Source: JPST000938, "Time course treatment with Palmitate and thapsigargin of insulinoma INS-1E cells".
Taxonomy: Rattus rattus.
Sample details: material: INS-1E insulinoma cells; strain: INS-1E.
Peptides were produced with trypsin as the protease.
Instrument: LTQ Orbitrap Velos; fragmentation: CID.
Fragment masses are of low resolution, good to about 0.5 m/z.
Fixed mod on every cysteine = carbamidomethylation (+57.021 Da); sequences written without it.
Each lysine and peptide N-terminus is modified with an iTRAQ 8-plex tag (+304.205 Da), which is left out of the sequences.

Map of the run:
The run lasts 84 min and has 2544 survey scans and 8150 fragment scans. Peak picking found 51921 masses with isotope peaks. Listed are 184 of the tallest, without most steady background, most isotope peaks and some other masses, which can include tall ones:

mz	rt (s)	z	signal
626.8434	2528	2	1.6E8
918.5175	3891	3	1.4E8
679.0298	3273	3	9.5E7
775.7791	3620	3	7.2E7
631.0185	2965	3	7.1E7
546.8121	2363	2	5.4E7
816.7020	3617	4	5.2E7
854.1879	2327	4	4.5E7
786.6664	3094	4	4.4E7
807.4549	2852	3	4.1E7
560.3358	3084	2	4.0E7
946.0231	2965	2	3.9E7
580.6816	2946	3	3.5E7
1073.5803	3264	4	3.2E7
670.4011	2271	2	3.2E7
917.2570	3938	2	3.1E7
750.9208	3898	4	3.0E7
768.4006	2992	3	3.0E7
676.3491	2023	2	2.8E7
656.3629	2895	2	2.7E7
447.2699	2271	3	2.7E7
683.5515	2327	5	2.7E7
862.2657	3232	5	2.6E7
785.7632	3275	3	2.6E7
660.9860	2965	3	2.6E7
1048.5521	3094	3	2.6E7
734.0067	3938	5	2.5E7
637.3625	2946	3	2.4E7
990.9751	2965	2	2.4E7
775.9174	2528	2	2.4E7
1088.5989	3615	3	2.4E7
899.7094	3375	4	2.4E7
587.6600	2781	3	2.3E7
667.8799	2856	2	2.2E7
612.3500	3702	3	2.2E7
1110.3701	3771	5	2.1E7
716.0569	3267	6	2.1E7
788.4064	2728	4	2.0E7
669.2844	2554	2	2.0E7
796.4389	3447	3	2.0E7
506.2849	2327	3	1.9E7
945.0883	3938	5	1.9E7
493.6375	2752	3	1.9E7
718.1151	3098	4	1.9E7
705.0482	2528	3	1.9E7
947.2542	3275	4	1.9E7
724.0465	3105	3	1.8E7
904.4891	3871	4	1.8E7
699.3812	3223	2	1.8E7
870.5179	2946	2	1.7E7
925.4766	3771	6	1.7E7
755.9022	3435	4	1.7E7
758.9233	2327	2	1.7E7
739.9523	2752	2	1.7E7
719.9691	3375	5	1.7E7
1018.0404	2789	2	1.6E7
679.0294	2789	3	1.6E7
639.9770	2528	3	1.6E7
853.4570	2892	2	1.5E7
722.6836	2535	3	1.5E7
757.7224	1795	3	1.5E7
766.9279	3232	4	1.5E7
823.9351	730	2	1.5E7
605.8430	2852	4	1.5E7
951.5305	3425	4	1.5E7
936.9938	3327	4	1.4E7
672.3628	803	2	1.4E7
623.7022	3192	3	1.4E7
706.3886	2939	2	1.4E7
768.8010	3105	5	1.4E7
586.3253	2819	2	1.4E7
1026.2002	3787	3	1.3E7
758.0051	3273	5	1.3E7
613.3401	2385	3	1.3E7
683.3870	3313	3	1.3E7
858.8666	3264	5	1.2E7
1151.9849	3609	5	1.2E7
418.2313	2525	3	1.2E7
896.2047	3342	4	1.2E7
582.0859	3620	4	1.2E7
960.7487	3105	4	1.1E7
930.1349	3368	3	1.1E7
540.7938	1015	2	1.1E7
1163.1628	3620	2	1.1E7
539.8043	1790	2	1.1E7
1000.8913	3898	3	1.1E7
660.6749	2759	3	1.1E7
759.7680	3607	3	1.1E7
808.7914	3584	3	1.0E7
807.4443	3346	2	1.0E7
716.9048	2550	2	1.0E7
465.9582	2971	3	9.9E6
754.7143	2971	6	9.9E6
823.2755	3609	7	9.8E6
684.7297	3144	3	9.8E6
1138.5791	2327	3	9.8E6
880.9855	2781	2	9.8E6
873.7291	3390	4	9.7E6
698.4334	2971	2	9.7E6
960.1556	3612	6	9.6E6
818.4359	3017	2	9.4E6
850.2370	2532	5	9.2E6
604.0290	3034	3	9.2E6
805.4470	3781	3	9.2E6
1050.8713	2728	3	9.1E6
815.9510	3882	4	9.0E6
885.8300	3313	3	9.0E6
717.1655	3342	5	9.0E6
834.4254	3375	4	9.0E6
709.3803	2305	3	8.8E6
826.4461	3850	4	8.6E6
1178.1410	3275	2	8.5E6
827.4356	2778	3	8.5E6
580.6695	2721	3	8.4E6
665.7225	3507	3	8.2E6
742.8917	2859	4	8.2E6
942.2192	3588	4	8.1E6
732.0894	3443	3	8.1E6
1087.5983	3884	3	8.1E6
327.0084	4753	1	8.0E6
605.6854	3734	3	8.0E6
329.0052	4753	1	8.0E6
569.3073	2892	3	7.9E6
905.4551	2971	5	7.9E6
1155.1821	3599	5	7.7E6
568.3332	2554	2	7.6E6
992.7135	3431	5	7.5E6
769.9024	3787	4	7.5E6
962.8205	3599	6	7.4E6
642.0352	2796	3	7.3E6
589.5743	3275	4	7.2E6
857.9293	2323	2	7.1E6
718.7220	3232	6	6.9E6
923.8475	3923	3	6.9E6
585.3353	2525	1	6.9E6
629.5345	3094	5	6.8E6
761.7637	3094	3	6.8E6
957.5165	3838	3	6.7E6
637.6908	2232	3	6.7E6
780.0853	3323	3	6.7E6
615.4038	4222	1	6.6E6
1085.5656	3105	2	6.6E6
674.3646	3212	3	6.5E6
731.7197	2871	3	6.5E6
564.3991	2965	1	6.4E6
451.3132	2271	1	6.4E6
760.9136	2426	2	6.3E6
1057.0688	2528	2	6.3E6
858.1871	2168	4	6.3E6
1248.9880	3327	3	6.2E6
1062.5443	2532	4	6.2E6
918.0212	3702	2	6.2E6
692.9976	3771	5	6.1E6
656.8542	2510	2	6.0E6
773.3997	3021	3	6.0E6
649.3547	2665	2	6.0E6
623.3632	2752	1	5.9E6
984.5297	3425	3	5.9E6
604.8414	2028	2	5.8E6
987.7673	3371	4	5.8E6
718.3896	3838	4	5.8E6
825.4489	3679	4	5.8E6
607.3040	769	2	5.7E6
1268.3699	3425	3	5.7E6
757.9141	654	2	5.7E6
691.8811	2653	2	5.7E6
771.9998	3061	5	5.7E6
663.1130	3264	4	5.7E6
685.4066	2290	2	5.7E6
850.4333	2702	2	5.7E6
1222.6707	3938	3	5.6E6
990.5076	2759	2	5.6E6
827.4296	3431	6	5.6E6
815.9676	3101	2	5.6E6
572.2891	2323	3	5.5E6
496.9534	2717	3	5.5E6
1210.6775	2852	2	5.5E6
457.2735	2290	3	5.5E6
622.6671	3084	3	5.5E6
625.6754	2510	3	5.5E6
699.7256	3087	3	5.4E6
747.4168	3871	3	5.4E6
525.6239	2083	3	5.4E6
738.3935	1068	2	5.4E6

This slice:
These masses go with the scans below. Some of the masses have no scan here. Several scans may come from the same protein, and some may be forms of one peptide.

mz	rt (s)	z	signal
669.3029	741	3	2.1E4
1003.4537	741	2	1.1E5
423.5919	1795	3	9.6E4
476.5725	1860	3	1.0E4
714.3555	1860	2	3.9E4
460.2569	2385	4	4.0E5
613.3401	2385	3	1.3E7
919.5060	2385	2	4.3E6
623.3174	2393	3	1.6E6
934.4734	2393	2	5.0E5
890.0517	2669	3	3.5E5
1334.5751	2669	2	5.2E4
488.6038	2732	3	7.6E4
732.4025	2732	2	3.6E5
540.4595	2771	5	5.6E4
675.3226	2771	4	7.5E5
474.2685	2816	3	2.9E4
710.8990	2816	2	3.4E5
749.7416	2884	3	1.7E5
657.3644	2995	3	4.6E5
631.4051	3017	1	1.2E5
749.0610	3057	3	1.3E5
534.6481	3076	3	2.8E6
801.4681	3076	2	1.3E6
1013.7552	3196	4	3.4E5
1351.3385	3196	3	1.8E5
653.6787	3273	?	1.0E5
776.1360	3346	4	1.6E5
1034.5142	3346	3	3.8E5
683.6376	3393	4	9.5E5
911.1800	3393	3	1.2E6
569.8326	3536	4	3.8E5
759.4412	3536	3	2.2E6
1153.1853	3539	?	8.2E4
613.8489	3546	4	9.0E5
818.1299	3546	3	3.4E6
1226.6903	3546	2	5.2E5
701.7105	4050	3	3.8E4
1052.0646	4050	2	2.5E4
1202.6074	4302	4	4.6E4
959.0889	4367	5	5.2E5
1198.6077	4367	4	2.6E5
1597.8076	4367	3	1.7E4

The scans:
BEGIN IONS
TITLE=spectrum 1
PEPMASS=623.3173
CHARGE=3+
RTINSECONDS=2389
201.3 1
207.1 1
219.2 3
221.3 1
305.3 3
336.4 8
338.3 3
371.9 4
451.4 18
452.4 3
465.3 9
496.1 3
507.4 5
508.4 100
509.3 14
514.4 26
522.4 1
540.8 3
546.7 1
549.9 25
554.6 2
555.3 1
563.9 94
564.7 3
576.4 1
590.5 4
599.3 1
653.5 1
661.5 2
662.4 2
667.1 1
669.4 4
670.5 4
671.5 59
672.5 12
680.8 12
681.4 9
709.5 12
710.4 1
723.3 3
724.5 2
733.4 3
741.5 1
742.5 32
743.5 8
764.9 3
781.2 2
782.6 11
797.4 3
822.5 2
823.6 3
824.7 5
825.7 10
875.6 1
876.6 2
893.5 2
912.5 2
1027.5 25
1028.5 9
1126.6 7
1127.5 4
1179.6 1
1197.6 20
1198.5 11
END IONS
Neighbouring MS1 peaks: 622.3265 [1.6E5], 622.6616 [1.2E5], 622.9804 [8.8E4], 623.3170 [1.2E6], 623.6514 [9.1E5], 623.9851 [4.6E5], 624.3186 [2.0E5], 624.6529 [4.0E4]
Peaks accounted for: y3(2+) 336.4, y4(2+) 371.9, y1 451.4, y1 isotope 452.4, b1 465.3, y2 508.4, y2 isotope 509.3, b6(2+) 514.4, b2 522.4, b7(2+) 563.9, b8-H2O(2+) 590.5, b3 669.4, y3 671.5, y3 isotope 672.5, b9(2+) 680.8, b10(2+) 709.5, y4 742.5, y4 isotope 743.5, b4 797.4, b5 912.5, b6 1027.5, b6 isotope 1028.5, b7 1126.6, b7 isotope 1127.5, b8 1197.6, b8 isotope 1198.5
Best match: CGFQDDVAYGK (very high)
Protein: Unconventional myosin-Id (Myo1d, Q63357, Rattus norvegicus)

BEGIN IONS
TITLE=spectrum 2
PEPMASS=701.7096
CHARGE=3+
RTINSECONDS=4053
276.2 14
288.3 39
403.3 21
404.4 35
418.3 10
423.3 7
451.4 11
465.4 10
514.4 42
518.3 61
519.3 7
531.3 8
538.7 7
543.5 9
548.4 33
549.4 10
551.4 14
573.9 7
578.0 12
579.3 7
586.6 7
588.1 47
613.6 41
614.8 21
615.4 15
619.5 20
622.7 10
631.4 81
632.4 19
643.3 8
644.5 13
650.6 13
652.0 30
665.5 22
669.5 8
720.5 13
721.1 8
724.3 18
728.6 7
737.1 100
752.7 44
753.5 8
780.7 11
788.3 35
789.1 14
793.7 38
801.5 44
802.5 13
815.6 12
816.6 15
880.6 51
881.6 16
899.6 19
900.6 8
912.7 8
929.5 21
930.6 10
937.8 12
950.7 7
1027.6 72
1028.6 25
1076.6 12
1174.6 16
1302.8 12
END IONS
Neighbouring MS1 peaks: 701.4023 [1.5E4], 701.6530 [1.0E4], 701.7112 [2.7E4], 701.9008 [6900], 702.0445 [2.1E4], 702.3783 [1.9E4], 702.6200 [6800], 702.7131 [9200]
Peaks accounted for: y2 288.3, y3 403.3, b1 404.4, y8(2+) 465.4, b6(2+) 514.4, y4 518.3, y4 isotope 519.3, b2 551.4, b7(2+) 588.1, y5 631.4, y5 isotope 632.4, b8(2+) 652.0, b3 665.5, b10(2+) 737.1, b11(2+) 793.7, y7 801.5, y7 isotope 802.5, b5 880.6, b5 isotope 881.6, b13-H2O(2+) 899.6, y8 929.5, y8 isotope 930.6, b6 1027.6, b6 isotope 1028.6, y9 1076.6, b7 1174.6, b8 1302.8
Best match: VFNSQFFQVAIDDLR (very high)
Protein: Scm-like with four mbt domains 2 (Sfmbt2, A0A8I5Y8B8, Rattus norvegicus)

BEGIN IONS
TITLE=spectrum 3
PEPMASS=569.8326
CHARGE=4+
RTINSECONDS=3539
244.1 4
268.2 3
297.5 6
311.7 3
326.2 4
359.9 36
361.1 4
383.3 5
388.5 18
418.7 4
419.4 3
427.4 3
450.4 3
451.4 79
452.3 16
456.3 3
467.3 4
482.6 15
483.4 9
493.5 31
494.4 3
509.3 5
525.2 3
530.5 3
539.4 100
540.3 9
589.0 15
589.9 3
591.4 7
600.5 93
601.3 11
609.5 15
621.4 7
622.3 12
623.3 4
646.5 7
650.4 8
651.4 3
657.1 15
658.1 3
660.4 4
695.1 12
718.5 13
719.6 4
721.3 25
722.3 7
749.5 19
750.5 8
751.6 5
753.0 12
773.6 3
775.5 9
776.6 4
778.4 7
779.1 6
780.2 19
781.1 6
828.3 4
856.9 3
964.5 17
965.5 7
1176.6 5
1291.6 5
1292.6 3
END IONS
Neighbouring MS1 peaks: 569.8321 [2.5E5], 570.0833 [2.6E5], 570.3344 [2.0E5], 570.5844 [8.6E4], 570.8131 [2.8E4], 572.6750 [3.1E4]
Peaks accounted for: y4(2+) 359.9, y5(2+) 388.5, y1 451.4, y7(2+) 493.5, b2 509.3, b7(2+) 539.4, b8(2+) 589.0, y9-H2O(2+) 591.4, y9(2+) 600.5, y3 621.4, b3 622.3, b3 isotope 623.3, b9(2+) 646.5, y10(2+) 657.1, b10(2+) 695.1, y4 718.5, y4 isotope 719.6, b4 or y11(2+) 721.3, y5 775.5, y5 isotope 776.6, y12(2+) 778.4, b12(2+) 780.2, b6 964.5, b6 isotope 965.5, b8 1176.6, b9 1291.6, b9 isotope 1292.6
Best match: M[Oxidation]GLVDQLVDPLGPGIK (very high)
Protein: Trifunctional enzyme subunit alpha, mitochondrial (Hadha, Q64428, Rattus norvegicus)

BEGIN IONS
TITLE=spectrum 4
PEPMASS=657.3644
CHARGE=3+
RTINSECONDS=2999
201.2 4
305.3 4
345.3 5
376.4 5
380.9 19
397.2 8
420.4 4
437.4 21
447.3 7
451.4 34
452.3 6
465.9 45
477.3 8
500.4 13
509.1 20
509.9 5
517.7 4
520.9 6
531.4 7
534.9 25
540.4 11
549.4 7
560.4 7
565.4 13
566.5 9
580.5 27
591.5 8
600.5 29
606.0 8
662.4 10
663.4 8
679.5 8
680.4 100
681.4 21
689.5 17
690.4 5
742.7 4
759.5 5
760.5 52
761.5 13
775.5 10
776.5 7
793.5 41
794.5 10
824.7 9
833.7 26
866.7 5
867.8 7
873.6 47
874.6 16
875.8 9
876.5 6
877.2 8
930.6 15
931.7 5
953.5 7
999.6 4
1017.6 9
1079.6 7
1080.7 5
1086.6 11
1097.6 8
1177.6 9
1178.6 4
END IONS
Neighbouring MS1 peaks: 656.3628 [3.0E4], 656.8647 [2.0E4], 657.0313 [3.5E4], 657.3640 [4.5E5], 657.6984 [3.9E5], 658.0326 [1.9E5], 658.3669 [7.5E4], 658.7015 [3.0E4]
Peaks accounted for: b1 376.4, b5(2+) 380.9, y4(2+) 397.2, b6(2+) 437.4, b2 447.3, y1 451.4, y1 isotope 452.3, b7(2+) 465.9, y5(2+) 477.3, b8-H2O(2+) 500.4, y6(2+) 520.9, y7-H2O(2+) 540.4, y7(2+) 549.4, b3 560.4, y2 565.4, b9-H2O(2+) 580.5, y8(2+) 606.0, y3-H2O 662.4, y3 680.4, y3 isotope 681.4, b4 689.5, b4 isotope 690.4, b5 or b12(2+) 760.5, y4-H2O 775.5, y4 793.5, y4 isotope 794.5, b6 873.6, b6 isotope 874.6, b7 930.6, b7 isotope 931.7, y5 953.5, b8-H2O 999.6, b8 1017.6, y7-H2O 1079.6, y7-H2O isotope 1080.7, y7 1097.6, b9 1177.6, b9 isotope 1178.6
Best match: AALEALGSCLN[Deamidated]NK (moderate) / AALEALGSCLNN[Deamidated]K (very low)
Positional isomers that this scan does not fully resolve.
Protein: Serine hydroxymethyltransferase (Shmt2, A6HQW0, Rattus norvegicus)

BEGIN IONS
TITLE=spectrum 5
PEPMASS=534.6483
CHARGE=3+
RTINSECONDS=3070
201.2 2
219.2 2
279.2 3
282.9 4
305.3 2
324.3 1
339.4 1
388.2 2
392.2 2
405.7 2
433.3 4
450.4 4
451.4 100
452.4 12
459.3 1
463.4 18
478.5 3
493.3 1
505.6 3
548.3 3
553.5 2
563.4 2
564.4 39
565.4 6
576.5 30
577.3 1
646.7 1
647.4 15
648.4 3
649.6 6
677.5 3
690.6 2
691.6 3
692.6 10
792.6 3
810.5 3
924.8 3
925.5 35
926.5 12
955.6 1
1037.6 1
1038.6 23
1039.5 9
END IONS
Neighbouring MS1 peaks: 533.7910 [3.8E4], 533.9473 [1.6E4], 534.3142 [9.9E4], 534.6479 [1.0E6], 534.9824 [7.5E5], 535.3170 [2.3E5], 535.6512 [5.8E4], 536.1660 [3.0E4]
Peaks accounted for: y2(2+) 282.9, y1 451.4, y1 isotope 452.4, b5(2+) 463.4, y5(2+) 478.5, b2 548.3, y2 564.4, y2 isotope 565.4, b7(2+) or y7-H2O(2+) 576.5, b3 647.4, b3 isotope 648.4, y3 677.5, y4 792.6, b4 810.5, b5 925.5, b5 isotope 926.5, y5 955.6, b6 1038.6, b6 isotope 1039.5
Best match: QDVYDLLK (very high)
Protein: 26S proteasome non-ATPase regulatory subunit 1 (Psmd1, O88761, Rattus norvegicus)

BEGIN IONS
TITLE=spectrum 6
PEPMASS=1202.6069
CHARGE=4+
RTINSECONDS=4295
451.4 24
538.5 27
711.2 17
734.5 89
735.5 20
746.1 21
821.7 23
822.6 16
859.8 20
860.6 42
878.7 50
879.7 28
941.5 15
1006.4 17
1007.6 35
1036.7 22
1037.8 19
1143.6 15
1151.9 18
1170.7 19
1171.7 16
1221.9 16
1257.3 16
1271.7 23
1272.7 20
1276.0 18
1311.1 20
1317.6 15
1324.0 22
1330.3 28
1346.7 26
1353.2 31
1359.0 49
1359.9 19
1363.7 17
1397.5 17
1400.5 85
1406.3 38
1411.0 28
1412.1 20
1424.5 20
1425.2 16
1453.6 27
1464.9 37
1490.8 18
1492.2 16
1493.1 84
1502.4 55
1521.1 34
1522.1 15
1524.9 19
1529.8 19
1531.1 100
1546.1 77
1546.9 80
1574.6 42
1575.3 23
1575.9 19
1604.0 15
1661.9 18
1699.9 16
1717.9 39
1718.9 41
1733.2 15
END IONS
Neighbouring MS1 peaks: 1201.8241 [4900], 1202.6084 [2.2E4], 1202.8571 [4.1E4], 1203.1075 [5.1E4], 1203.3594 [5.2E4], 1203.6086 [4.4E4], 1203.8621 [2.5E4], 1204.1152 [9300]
Peaks accounted for: -
Best match: unknown

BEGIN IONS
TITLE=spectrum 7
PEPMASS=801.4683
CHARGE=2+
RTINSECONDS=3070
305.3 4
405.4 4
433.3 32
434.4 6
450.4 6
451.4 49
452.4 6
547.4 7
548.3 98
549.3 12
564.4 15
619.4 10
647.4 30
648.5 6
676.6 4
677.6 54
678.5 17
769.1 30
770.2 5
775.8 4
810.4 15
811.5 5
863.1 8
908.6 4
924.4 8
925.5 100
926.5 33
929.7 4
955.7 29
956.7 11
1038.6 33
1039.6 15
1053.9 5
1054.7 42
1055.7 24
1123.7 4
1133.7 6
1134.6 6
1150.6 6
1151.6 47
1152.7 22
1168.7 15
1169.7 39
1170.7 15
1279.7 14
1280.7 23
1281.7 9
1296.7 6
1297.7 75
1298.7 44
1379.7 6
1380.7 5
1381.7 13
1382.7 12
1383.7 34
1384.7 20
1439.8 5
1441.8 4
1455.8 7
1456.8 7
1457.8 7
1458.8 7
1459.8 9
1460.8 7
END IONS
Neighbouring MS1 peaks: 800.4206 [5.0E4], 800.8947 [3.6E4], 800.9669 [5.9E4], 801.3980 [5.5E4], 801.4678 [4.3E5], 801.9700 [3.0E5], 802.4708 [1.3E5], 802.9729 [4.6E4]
Same neutral mass as scan 5, at another charge and at about the same time. Shared peaks include that scan's b3, b4, b5, b6, y1, y2, y3 and y5.
Peaks accounted for: a1 405.4, b1 433.3, y1 451.4, y1 isotope 452.4, y2-NH3 547.4, b2 548.3, b2 isotope 549.3, y2 564.4, a3 619.4, b3 647.4, b3 isotope 648.5, y3 677.6, y3 isotope 678.5, b4 810.4, b4 isotope 811.5, b5-NH3 908.6, b5 925.5, b5 isotope 926.5, y5 955.7, y5 isotope 956.7, b6 1038.6, b6 isotope 1039.6, y6 1054.7, y6 isotope 1055.7, a7 1123.7, b7-H2O 1133.7, b7-NH3 1134.6, b7 1151.6, y7 1169.7, y7 isotope 1170.7
Best match: QDVYDLLK (very high)
Protein: 26S proteasome non-ATPase regulatory subunit 1 (Psmd1, O88761, Rattus norvegicus)

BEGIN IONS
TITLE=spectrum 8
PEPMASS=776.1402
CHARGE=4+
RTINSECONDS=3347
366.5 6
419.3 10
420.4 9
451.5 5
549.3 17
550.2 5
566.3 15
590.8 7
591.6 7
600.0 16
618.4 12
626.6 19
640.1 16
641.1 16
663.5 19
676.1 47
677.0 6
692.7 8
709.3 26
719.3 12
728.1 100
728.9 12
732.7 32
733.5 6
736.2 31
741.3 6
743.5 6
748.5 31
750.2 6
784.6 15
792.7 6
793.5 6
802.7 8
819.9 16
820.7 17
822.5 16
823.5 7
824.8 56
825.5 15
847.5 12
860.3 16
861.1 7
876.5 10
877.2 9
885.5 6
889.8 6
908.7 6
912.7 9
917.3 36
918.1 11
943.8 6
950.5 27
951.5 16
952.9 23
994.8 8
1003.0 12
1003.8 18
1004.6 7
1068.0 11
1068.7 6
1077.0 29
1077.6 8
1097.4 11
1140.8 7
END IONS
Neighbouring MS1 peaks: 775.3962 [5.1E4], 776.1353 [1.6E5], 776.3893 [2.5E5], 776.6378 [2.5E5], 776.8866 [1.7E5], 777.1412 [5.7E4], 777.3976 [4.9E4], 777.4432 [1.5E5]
Peaks accounted for: b2 549.3, b2 isotope 550.2, y13(2+) 676.1, b3 709.3, b10(2+) 728.1, y14(2+) or y8 732.7, b4 822.5, b4 isotope 823.5, y16(2+) 824.8, y9 847.5, y17(2+) 860.3, b13(2+) 876.5, y18(2+) 917.3, b5 950.5, b5 isotope 951.5, y19(2+) 952.9, y20(2+) 1003.0, y21(2+) 1077.0, b6 1097.4, y22(2+) 1140.8
Best match: DECLQFTANALALAM[Oxidation]ERDGSSGGVIR (very high)
Protein: Proteasome subunit beta type-6 (Psmb6, P28073, Rattus norvegicus)

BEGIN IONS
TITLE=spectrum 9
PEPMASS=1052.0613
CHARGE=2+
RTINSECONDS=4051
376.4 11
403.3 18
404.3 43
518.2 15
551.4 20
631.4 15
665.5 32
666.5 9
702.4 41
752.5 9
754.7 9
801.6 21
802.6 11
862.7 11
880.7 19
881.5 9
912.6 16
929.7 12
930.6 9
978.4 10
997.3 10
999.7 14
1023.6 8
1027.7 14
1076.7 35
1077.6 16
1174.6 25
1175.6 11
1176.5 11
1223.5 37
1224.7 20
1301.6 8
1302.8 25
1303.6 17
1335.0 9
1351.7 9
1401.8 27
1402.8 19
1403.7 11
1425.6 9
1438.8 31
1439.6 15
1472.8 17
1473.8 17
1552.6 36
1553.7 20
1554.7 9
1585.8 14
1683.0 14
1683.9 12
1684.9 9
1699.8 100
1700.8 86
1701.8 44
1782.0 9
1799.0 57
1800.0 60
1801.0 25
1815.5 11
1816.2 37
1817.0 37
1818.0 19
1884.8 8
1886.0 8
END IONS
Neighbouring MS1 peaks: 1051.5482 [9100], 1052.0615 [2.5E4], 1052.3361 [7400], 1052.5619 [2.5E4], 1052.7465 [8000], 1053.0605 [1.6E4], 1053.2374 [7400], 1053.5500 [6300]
The same neutral mass as scan 2, at another charge and at about the same time. The peaks in common include that scan's b7, b8, y3, y4, y5, y7, y8 and y9.
Peaks accounted for: a1 376.4, y3 403.3, b1 404.3, y4 518.2, b2 551.4, y5 631.4, b3 665.5, b3 isotope 666.5, y6 702.4, b4 752.5, y7 801.6, y7 isotope 802.6, b5 880.7, b5 isotope 881.5, y8 929.7, y8 isotope 930.6, a6 999.7, b6 1027.7, y9 1076.7, y9 isotope 1077.6, b7 1174.6, b7 isotope 1175.6, y10 1223.5, b8 1302.8, b8 isotope 1303.6, y11 1351.7, b9 1401.8, b9 isotope 1402.8, y12 1438.8, y12 isotope 1439.6, b10 1472.8, b10 isotope 1473.8, y13 1552.6, y13 isotope 1553.7, b11 1585.8, b12-H2O or y14-NH3 1683.0, y14 1699.8, y14 isotope 1700.8, b13-NH3 1799.0, b13-NH3 isotope 1800.0, b13 1816.2, b13 isotope 1817.0
Best match: VFNSQFFQVAIDDLR (very high)
Protein: Scm-like with four mbt domains 2 (Sfmbt2, A0A8I5Y8B8, Rattus norvegicus)

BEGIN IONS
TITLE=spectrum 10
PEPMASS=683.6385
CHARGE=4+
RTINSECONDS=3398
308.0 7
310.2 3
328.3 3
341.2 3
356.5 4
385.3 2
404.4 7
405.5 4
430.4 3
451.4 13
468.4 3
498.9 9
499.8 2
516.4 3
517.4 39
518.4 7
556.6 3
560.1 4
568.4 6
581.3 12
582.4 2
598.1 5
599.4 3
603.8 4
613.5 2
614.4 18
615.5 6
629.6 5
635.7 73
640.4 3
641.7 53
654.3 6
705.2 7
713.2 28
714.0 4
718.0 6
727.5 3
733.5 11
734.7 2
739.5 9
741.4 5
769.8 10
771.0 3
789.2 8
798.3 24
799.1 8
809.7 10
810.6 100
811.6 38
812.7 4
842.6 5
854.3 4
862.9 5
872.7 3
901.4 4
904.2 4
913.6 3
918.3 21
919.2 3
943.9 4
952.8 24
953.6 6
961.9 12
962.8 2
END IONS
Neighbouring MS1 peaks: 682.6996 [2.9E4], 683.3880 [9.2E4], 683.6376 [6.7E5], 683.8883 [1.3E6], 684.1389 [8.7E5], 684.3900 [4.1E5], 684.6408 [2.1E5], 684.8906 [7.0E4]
Peaks accounted for: b1 404.4, y3 430.4, y9(2+) 498.9, b2 517.4, b2 isotope 518.4, b3 614.4, b3 isotope 615.5, y18(3+) 641.7, y13(2+) 713.2, y21(3+) 739.5, y14(2+) 769.8, y15-H2O(2+) 789.2, y15(2+) 798.3, b5 810.6, b5 isotope 811.6, b15(2+) 918.3, y18-H2O(2+) 952.8, y18(2+) 961.9
Best match: VLPPVPTEGLTPDDVPALADRVR (very high)
Protein: 1-acyl-sn-glycerol-3-phosphate acyltransferase (Agpat1, F7EQT9, Rattus norvegicus)

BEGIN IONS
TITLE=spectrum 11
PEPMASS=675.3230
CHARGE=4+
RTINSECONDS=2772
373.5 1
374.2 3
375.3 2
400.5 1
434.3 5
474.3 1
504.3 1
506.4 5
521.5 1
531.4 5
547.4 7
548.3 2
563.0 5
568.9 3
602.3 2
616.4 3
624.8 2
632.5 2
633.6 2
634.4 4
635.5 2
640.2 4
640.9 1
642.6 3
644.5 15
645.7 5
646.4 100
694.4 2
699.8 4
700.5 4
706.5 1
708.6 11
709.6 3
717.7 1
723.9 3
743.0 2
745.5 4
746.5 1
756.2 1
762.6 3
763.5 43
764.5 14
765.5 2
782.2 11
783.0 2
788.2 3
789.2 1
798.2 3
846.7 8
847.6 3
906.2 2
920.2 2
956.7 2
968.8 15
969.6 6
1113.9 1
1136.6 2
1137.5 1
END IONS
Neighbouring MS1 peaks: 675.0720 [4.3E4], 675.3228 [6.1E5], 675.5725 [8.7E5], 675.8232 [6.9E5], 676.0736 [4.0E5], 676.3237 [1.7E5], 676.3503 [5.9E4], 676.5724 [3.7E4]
Peaks accounted for: b1 434.3, y8(2+) 506.4, b2 547.4, b2 isotope 548.3, y9(2+) 563.0, b3-H2O 616.4, b3 634.4, b3 isotope 635.5, y10(2+) 644.5, y15(3+) 646.4, y11(2+) 708.6, b4-H2O 745.5, b4-H2O isotope 746.5, b4 763.5, b4 isotope 764.5, y12(2+) 782.2, y13(2+) 846.7, y14(2+) 920.2, y15(2+) 968.8
Best match: ELSEPM[Oxidation]EFQYLPDTDDRHR (very high)
Protein: Transcription factor p65 (Rela, Q7TQN4, Rattus norvegicus)

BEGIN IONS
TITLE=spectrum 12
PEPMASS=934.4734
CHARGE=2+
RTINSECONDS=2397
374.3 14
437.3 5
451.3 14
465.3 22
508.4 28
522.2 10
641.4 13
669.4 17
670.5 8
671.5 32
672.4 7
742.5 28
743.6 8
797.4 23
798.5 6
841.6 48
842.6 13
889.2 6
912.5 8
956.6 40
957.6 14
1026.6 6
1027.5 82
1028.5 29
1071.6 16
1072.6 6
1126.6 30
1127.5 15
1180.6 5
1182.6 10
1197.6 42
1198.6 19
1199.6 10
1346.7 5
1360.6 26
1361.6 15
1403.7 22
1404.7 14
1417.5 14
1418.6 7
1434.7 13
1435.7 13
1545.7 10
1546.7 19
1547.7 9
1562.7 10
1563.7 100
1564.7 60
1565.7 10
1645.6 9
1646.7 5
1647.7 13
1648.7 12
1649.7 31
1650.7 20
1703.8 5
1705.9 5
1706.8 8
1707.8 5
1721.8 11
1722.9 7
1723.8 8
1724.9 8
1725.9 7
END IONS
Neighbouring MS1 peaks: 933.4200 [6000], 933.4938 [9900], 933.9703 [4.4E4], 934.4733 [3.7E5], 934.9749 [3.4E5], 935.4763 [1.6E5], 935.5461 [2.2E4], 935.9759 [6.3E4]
The same neutral mass as scan 1, at another charge and at about the same time. Recurring here: that scan's b5, b6, b7, b8, y1, y2, y3 and y4.
Peaks accounted for: a1 437.3, y1 451.3, b1 465.3, y2 508.4, b2 522.2, a3 641.4, b3 669.4, b3 isotope 670.5, y3 671.5, y3 isotope 672.4, y4 742.5, y4 isotope 743.6, b4 797.4, b4 isotope 798.5, y5 841.6, y5 isotope 842.6, b5 912.5, y6 956.6, y6 isotope 957.6, b6 1027.5, b6 isotope 1028.5, y7 1071.6, y7 isotope 1072.6, b7 1126.6, b7 isotope 1127.5, b8-NH3 1180.6, y8-NH3 1182.6, b8 1197.6, b8 isotope 1198.6, y8 1199.6, y9 1346.7, b9 1360.6, b9 isotope 1361.6, y10 1403.7, y10 isotope 1404.7
Best match: CGFQDDVAYGK (very high)
Protein: Unconventional myosin-Id (Myo1d, Q63357, Rattus norvegicus)

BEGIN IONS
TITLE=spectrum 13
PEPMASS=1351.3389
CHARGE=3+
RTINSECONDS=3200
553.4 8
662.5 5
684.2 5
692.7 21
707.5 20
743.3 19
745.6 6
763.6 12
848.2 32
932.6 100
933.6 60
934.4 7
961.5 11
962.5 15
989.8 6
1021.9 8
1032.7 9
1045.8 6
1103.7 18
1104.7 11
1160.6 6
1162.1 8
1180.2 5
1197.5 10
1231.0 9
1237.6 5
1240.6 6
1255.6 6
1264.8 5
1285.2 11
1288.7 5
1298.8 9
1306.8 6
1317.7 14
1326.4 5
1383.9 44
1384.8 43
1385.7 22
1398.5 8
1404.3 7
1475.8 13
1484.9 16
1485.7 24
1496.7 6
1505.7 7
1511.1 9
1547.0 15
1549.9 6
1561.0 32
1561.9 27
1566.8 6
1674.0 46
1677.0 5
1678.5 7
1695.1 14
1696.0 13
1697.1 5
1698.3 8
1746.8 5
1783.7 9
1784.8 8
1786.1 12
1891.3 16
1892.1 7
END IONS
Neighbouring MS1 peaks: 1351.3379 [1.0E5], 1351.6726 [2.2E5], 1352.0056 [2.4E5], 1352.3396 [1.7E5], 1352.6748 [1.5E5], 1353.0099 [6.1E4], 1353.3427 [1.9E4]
Peaks accounted for: y14(2+) 692.7, y6 707.5, y15(2+) 743.3, y17(2+) 848.2, y9 932.6, y9 isotope 933.6, b6 961.5, b7 1032.7, y10 1045.8, b8 1103.7, b8 isotope 1104.7, b9 1160.6, a11 1306.8, b11-NH3 1317.7, b23-H2O(2+) 1326.4, y14 or b24(2+) 1383.9, y15 1484.9, b13 1505.7, y30(2+) 1511.1, b28(2+) 1561.0, y17-H2O 1677.0, y17 1695.1, y17 isotope 1696.0, b33(2+) 1786.1, b35(2+) 1891.3
Best match: GSYSYVAAGSSGNDYDLM[Oxidation]AQPITPGPSIPGAPQPIPR (high)
Protein: Lysine-specific histone demethylase (Kdm1a, A0ABK0LI04, Rattus norvegicus)

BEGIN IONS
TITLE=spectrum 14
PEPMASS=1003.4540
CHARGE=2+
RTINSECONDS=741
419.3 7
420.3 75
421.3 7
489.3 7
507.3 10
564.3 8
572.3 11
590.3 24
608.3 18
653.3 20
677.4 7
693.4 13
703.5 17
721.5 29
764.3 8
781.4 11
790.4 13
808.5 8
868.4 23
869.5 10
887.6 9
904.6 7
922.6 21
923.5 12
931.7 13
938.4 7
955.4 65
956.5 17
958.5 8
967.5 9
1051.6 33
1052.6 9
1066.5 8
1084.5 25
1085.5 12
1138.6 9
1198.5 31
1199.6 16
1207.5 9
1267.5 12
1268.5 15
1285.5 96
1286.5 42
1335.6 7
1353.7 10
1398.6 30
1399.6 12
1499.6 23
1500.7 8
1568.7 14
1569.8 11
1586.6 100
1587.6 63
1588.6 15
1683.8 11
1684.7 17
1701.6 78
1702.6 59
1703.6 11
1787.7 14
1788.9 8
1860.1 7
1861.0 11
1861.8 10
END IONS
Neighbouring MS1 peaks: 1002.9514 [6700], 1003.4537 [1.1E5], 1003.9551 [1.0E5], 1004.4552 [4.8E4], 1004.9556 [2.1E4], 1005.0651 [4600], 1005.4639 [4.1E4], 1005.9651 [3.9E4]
Peaks accounted for: b1 420.3, b1 isotope 421.3, b2-H2O 489.3, b2 507.3, b3-H2O 590.3, b3 608.3, y6 653.3, a4 693.4, b4-H2O 703.5, b4 721.5, y7-NH3 764.3, y7 781.4, b5-H2O 790.4, b5 808.5, y8 868.4, y8 isotope 869.5, b6-H2O 904.6, b6 922.6, b6 isotope 923.5, y9-NH3 938.4, y9 955.4, y9 isotope 956.5, b7 1051.6, b7 isotope 1052.6, y10-H2O 1066.5, y10 1084.5, y10 isotope 1085.5, b8 1138.6, y11 1198.5, y11 isotope 1199.6, b9-H2O 1207.5, y12-H2O 1267.5, y12-NH3 1268.5, y12 1285.5, y12 isotope 1286.5, b10-H2O 1335.6, b10 1353.7, y13 1398.6, y13 isotope 1399.6, y14 1499.6, y14 isotope 1500.7, y15-H2O 1568.7, y15-H2O isotope 1569.8, y15 1586.6, y15 isotope 1587.6
Best match: DSTISNESSQSCSSGR (very high)
Protein: Small G protein signaling modulator 1 (Sgsm1, A0A8I6A6E1, Rattus norvegicus)

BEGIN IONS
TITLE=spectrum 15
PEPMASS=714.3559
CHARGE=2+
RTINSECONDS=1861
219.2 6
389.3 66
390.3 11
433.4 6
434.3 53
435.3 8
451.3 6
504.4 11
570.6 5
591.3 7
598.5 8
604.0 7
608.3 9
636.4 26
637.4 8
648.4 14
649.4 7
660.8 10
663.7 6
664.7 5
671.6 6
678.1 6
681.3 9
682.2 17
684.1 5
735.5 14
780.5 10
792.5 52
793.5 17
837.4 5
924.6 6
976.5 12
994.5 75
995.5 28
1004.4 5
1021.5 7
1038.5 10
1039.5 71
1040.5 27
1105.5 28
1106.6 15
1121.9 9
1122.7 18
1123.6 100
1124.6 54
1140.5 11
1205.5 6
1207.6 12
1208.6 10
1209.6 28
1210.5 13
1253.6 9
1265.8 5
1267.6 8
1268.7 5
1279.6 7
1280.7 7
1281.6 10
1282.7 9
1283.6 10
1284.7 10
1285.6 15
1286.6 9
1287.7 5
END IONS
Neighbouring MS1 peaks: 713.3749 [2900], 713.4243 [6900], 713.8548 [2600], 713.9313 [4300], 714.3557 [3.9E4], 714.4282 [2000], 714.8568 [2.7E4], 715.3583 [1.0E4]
Peaks accounted for: y3 389.3, y3 isotope 390.3, b1 434.3, b1 isotope 435.3, y4 504.4, y5 591.3, a2 608.3, b2 636.4, b2 isotope 637.4, y6 648.4, y6 isotope 649.4, y7 735.5, b4 780.5, y8 792.5, y8 isotope 793.5, b5 837.4, b6 924.6, y9-H2O 976.5, y9 994.5, y9 isotope 995.5, b7-H2O 1021.5, b7 1039.5, b7 isotope 1040.5, b8 1140.5, b9 1253.6
Best match: EW[Oxidation]GSGSDTLR (high)
Protein: Sarcoplasmic/endoplasmic reticulum calcium ATPase 2 (Atp2a2, P11507, Rattus norvegicus)

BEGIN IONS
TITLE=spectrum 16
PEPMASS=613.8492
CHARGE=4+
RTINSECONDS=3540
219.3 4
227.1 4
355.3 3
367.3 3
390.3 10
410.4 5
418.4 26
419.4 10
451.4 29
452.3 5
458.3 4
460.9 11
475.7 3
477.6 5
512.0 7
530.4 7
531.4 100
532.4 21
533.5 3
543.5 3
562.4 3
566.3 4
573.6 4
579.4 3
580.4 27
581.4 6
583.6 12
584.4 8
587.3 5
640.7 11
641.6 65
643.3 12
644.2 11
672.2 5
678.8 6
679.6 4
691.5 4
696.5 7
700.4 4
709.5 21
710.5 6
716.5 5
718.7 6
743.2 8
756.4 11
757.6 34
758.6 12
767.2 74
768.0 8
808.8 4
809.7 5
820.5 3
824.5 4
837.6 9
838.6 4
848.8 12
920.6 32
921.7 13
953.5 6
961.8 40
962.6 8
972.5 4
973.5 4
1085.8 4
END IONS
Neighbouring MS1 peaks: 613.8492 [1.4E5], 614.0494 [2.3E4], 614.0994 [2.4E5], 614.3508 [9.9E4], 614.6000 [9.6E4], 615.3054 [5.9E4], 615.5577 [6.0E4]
Peaks accounted for: y3(2+) 355.3, a1 390.3, b1 418.4, y1 451.4, y1 isotope 452.3, b5(2+) 460.9, b2 531.4, b2 isotope 532.4, y2-H2O 562.4, y2 580.4, y2 isotope 581.4, y8(2+) 640.7, y3-H2O 691.5, y3 709.5, y3 isotope 710.5, y10(2+) 718.7, b4 757.6, b4 isotope 758.6, y11(2+) 767.2, y4-NH3 820.5, y4 837.6, y4 isotope 838.6, y12(2+) 848.8, b5 920.6, b5 isotope 921.7, y14(2+) 961.8
Best match: LLPEYPGVLSEIQEEK (very high)
Protein: Dihydrofolate reductase (Dhfr, Q920D2, Rattus norvegicus)

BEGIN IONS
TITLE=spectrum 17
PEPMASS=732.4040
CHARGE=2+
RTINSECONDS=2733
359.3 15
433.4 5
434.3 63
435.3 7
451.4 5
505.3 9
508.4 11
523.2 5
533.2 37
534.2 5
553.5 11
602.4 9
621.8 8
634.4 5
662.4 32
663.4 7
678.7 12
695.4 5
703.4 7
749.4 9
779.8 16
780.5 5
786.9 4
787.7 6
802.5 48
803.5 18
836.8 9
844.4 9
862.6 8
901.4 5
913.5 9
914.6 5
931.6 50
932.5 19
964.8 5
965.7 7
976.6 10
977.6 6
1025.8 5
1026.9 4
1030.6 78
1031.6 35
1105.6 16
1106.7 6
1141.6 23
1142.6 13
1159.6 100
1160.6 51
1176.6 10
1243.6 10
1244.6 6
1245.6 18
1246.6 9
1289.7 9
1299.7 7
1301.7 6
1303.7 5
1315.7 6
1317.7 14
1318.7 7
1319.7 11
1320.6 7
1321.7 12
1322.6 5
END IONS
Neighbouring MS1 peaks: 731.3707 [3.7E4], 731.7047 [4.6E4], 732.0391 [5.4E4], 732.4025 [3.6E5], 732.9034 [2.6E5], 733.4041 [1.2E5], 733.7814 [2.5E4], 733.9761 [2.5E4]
Peaks accounted for: y3 359.3, b1 434.3, b1 isotope 435.3, a2 505.3, b2 533.2, b2 isotope 534.2, y5 602.4, a3 634.4, b3 662.4, b3 isotope 663.4, b4 749.4, y7 802.5, y7 isotope 803.5, b5-H2O 844.4, b5 862.6, y8-H2O 913.5, y8 931.6, y8 isotope 932.5, b6 976.6, b6 isotope 977.6, y9 1030.6, y9 isotope 1031.6, b7 1105.6, b7 isotope 1106.7, b8 1176.6, b9 1289.7
Best match: EVESLNEALR (very high)
Protein: Golgin subfamily A member 4 (Golga4, Q5U4E6, Rattus norvegicus)

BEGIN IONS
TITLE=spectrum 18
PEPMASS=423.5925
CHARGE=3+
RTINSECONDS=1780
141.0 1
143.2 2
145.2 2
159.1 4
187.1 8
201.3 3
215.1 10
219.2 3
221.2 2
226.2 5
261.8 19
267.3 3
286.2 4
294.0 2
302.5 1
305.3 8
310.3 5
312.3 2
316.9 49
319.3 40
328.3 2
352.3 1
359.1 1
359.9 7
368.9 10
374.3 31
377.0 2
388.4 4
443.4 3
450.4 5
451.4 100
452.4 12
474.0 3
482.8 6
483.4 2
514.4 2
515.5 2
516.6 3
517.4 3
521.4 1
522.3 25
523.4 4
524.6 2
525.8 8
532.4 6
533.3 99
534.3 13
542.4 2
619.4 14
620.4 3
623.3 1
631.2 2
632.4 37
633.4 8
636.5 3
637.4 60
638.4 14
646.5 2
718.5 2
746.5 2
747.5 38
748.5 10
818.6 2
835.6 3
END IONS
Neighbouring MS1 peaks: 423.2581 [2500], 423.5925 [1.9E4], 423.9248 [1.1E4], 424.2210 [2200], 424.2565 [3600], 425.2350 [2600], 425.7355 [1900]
Peaks accounted for: -
Best match: not identified

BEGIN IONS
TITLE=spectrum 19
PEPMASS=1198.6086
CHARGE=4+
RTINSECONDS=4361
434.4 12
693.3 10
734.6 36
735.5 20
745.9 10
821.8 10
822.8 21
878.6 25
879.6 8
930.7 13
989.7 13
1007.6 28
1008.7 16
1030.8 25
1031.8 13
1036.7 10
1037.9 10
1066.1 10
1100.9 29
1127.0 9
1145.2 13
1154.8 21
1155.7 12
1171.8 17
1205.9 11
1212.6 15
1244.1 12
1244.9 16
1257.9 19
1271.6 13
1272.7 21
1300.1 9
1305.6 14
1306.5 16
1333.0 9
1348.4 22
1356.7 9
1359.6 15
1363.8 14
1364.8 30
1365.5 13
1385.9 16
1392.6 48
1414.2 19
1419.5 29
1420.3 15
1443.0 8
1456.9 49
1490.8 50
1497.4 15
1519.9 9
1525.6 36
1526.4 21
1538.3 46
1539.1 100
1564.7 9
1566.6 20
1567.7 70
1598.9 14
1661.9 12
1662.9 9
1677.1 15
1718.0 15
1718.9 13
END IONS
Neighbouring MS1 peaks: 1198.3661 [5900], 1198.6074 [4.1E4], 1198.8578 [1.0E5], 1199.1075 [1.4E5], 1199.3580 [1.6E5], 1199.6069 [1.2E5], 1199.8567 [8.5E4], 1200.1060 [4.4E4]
Peaks accounted for: y1-NH3 434.4, b3 693.3, y4 734.6, y4 isotope 735.5, y5 821.8, y6 878.6, y6 isotope 879.6, y7-H2O 989.7, y7 1007.6, y7 isotope 1008.7, b6 1036.7, y9 1271.6, b10 1490.8, b21(2+) 1538.3, b22(2+) 1566.6, y13 1718.0, y13 isotope 1718.9
Best match: QIFETIYYGALEASCDLAKEYGPYETYEGSPVSK (high)
Protein: Ribonucleoside-diphosphate reductase (Rrm1, A0A8I5Y915, Rattus norvegicus)

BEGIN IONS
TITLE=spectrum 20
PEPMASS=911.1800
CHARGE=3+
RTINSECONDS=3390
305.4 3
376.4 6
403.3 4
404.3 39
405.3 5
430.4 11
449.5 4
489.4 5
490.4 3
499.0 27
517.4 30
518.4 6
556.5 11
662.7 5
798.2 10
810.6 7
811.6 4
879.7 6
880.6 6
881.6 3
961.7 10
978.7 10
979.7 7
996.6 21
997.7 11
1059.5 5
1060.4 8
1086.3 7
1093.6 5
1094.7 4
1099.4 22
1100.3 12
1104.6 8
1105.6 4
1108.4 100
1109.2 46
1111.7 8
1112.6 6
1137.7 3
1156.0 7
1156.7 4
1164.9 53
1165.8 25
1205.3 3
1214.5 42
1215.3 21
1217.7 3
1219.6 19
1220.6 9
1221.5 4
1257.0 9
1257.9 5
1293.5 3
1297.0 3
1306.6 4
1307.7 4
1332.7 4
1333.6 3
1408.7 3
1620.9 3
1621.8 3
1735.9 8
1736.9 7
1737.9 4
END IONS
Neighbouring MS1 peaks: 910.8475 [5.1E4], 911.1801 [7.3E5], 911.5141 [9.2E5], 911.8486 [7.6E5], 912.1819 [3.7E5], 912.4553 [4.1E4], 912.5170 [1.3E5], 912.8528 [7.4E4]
The same neutral mass as scan 10, at another charge and at about the same time. The peaks in common include scan 10's b1, b2, b5, y3, y9(2+), y15(2+) and y18(2+).
Peaks accounted for: a1 376.4, b1 404.3, b1 isotope 405.3, y3 430.4, y8(2+) 449.5, a2 489.4, y9(2+) 499.0, b2 517.4, b2 isotope 518.4, y10(2+) 556.5, y12(2+) 662.7, y15(2+) 798.2, b5 810.6, b5 isotope 811.6, y18(2+) 961.7, y9-H2O 978.7, y9-H2O isotope 979.7, y9 996.6, y9 isotope 997.7, y20(2+) 1059.5, y10-H2O 1093.6, y10-H2O isotope 1094.7, y21-H2O(2+) 1099.4, y21(2+) 1108.4, y10 1111.7, y10 isotope 1112.6, b8 1137.7, y22(2+) 1164.9, b10 1307.7, b11 1408.7, b13 1620.9, b13 isotope 1621.8, b14 1735.9, b14 isotope 1736.9
Best match: VLPPVPTEGLTPDDVPALADRVR (very high)
Protein: 1-acyl-sn-glycerol-3-phosphate acyltransferase (Agpat1, F7EQT9, Rattus norvegicus)

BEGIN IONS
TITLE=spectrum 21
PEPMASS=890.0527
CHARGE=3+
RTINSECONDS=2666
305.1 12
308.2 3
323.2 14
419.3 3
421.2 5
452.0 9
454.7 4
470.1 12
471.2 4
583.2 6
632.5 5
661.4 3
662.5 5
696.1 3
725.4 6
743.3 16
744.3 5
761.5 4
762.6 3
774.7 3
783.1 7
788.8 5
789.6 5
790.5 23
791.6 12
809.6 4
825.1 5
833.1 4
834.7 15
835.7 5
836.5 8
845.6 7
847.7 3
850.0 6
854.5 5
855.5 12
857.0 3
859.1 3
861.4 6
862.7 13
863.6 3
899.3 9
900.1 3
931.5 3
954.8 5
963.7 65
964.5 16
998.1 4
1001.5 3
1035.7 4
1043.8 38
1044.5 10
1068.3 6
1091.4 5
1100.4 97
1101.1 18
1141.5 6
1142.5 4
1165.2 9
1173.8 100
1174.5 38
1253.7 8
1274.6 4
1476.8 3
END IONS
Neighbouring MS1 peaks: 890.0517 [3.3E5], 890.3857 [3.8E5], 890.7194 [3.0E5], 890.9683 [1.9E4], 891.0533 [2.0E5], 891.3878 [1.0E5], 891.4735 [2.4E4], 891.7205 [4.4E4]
Peaks accounted for: y3-H2O 305.1, y3 323.2, b1 419.3, y4 470.1, y4 isotope 471.2, y5 583.2, b4 662.5, y6 743.3, y6 isotope 744.3, b5 809.6, b12(2+) 834.7, b13(2+) 899.3, b14(2+) 963.7, y8 1001.5, b15(2+) 1043.8, b16(2+) 1100.4, b17(2+) 1173.8, b18(2+) 1253.7
Best match: NTAAM[Oxidation]VCSLENREECLM[Oxidation]CGS (very high)
Protein: Ribonucleoside-diphosphate reductase (Rrm1, A0A8I5Y915, Rattus norvegicus)

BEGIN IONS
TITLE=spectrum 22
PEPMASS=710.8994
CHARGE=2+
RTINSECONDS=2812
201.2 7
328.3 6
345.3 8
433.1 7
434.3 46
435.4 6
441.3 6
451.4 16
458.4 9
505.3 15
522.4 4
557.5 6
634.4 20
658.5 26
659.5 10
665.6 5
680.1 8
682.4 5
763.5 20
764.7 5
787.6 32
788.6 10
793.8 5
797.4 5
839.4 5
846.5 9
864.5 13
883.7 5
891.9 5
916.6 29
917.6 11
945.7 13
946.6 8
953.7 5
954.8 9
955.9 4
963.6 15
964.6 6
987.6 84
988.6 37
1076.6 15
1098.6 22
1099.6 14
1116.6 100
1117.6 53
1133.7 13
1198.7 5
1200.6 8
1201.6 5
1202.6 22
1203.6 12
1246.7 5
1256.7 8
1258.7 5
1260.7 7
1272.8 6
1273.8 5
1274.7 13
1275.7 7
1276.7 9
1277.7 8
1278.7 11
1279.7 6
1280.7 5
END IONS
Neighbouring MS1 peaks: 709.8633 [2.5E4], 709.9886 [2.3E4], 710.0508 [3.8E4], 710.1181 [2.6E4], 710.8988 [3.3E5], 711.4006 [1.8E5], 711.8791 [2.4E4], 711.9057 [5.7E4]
Peaks accounted for: y3-NH3 328.3, y3 345.3, b1 434.3, b1 isotope 435.4, y4-NH3 441.3, y4 458.4, b2 505.3, y5 557.5, b3 634.4, y6 658.5, y6 isotope 659.5, b4 763.5, b4 isotope 764.7, y7 787.6, y7 isotope 788.6, b5-H2O 846.5, b5 864.5, y8 916.6, y8 isotope 917.6, b6-H2O 945.7, b6-H2O isotope 946.6, b6 963.6, b6 isotope 964.6, y9 987.6, y9 isotope 988.6, b7 1076.6, b8 1133.7, b9 1246.7
Best match: EAEETVLGLR (very high)
Protein: Golgin subfamily A member 4 (Golga4, Q5U4E6, Rattus norvegicus)

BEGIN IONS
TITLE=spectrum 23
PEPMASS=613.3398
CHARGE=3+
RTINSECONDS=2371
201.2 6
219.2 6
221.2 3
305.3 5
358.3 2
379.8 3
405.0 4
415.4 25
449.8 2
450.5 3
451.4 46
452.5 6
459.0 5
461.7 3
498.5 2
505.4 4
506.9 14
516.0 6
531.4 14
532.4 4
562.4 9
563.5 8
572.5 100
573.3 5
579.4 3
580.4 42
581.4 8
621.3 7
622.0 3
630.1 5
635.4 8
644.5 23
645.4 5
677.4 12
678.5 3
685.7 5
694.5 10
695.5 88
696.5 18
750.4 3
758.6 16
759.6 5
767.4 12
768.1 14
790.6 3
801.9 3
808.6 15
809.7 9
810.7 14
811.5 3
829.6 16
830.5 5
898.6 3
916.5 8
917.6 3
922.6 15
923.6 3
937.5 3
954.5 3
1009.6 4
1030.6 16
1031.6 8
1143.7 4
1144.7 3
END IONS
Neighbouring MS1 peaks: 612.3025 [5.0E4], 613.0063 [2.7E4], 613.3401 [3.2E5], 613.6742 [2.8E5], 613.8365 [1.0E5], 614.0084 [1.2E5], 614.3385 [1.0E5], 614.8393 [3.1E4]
Peaks accounted for: b5(2+) 415.4, b6-H2O(2+) 449.8, y1 451.4, y1 isotope 452.5, b6(2+) 459.0, y6(2+) 505.4, b7-H2O(2+) 506.9, b7(2+) 516.0, b2 531.4, b2 isotope 532.4, y2-H2O 562.4, b8(2+) 572.5, y2 580.4, y2 isotope 581.4, b9(2+) 630.1, b3 644.5, y3-H2O 677.4, b10(2+) 694.5, y3 695.5, y3 isotope 696.5, b4 758.6, b4 isotope 759.6, y4-H2O 790.6, y4 808.6, y4 isotope 809.7, b5 829.6, b5 isotope 830.5, b6 916.5, b6 isotope 917.6, y5 922.6, y5 isotope 923.6, y6 1009.6, b7 1030.6, b7 isotope 1031.6, b8 1143.7, b8 isotope 1144.7
Best match: PEINASNLDEK (very high)
Protein: Isopentenyl-diphosphate Delta-isomerase 1 (Idi1, O35760, Rattus norvegicus)

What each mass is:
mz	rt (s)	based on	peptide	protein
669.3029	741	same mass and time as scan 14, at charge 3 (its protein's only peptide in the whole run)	DSTISNESSQSCSSGR	Sgsm1 (rests on one peptide)
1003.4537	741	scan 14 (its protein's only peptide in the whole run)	DSTISNESSQSCSSGR	Sgsm1 (rests on one peptide)
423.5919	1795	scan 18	unlabelled	-
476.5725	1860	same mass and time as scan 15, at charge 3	EW[Oxidation]GSGSDTLR	Atp2a2
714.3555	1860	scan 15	EW[Oxidation]GSGSDTLR	Atp2a2
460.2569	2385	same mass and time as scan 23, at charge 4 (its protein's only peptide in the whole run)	PEINASNLDEK	Idi1 (rests on one peptide)
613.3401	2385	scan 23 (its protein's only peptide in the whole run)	PEINASNLDEK	Idi1 (rests on one peptide)
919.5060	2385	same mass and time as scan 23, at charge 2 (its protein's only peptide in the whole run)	PEINASNLDEK	Idi1 (rests on one peptide)
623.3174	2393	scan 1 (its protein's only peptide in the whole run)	CGFQDDVAYGK	Myo1d (rests on one peptide)
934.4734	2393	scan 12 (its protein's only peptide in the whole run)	CGFQDDVAYGK	Myo1d (rests on one peptide)
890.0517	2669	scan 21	NTAAM[Oxidation]VCSLENREECLM[Oxidation]CGS	Rrm1
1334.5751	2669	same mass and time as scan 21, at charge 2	NTAAM[Oxidation]VCSLENREECLM[Oxidation]CGS	Rrm1
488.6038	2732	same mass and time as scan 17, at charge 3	EVESLNEALR	Golga4
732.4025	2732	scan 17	EVESLNEALR	Golga4
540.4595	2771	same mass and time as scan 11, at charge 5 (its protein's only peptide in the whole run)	ELSEPM[Oxidation]EFQYLPDTDDRHR	Rela (rests on one peptide)
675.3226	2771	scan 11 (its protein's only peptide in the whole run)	ELSEPM[Oxidation]EFQYLPDTDDRHR	Rela (rests on one peptide)
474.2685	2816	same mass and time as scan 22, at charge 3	EAEETVLGLR	Golga4
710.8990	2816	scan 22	EAEETVLGLR	Golga4
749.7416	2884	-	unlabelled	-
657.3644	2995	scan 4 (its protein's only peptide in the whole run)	AALEALGSCLN[Deamidated]NK (site uncertain)	Shmt2 (rests on one peptide)
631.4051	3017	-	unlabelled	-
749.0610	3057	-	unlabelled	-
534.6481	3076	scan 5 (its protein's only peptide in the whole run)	QDVYDLLK	Psmd1 (rests on one peptide)
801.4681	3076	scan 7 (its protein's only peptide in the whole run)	QDVYDLLK	Psmd1 (rests on one peptide)
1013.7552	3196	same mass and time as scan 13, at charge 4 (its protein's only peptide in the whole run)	GSYSYVAAGSSGNDYDLM[Oxidation]AQPITPGPSIPGAPQPIPR	Kdm1a (rests on one peptide)
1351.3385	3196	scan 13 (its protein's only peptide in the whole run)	GSYSYVAAGSSGNDYDLM[Oxidation]AQPITPGPSIPGAPQPIPR	Kdm1a (rests on one peptide)
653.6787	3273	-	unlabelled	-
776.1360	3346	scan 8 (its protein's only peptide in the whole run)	DECLQFTANALALAM[Oxidation]ERDGSSGGVIR	Psmb6 (rests on one peptide)
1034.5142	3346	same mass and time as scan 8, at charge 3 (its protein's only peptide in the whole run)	DECLQFTANALALAM[Oxidation]ERDGSSGGVIR	Psmb6 (rests on one peptide)
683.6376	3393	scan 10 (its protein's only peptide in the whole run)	VLPPVPTEGLTPDDVPALADRVR	Agpat1 (rests on one peptide)
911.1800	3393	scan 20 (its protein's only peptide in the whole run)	VLPPVPTEGLTPDDVPALADRVR	Agpat1 (rests on one peptide)
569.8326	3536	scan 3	M[Oxidation]GLVDQLVDPLGPGIK	Hadha
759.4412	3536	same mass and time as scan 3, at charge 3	M[Oxidation]GLVDQLVDPLGPGIK	Hadha
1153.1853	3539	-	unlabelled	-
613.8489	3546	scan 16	LLPEYPGVLSEIQEEK	Dhfr
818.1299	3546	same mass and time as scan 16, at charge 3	LLPEYPGVLSEIQEEK	Dhfr
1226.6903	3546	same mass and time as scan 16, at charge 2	LLPEYPGVLSEIQEEK	Dhfr
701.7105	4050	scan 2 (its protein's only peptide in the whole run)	VFNSQFFQVAIDDLR	Sfmbt2 (rests on one peptide)
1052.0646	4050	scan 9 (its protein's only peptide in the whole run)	VFNSQFFQVAIDDLR	Sfmbt2 (rests on one peptide)
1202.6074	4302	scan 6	unlabelled	-
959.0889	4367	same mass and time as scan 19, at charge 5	QIFETIYYGALEASCDLAKEYGPYETYEGSPVSK	Rrm1
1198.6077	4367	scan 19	QIFETIYYGALEASCDLAKEYGPYETYEGSPVSK	Rrm1
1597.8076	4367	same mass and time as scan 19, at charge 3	QIFETIYYGALEASCDLAKEYGPYETYEGSPVSK	Rrm1

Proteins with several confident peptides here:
- Scans 17 and 22: 2 peptides of Golgin subfamily A member 4 (Golga4, Q5U4E6, Rattus norvegicus). These scans cover residues 1574-1583 and 1616-1625 of its 2259 residues.
- Scans 19 and 21: 2 peptides of Ribonucleoside-diphosphate reductase (Rrm1, A0A8I5Y915, Rattus norvegicus). These scans cover residues 534-567 and 777-796 of its 796 residues.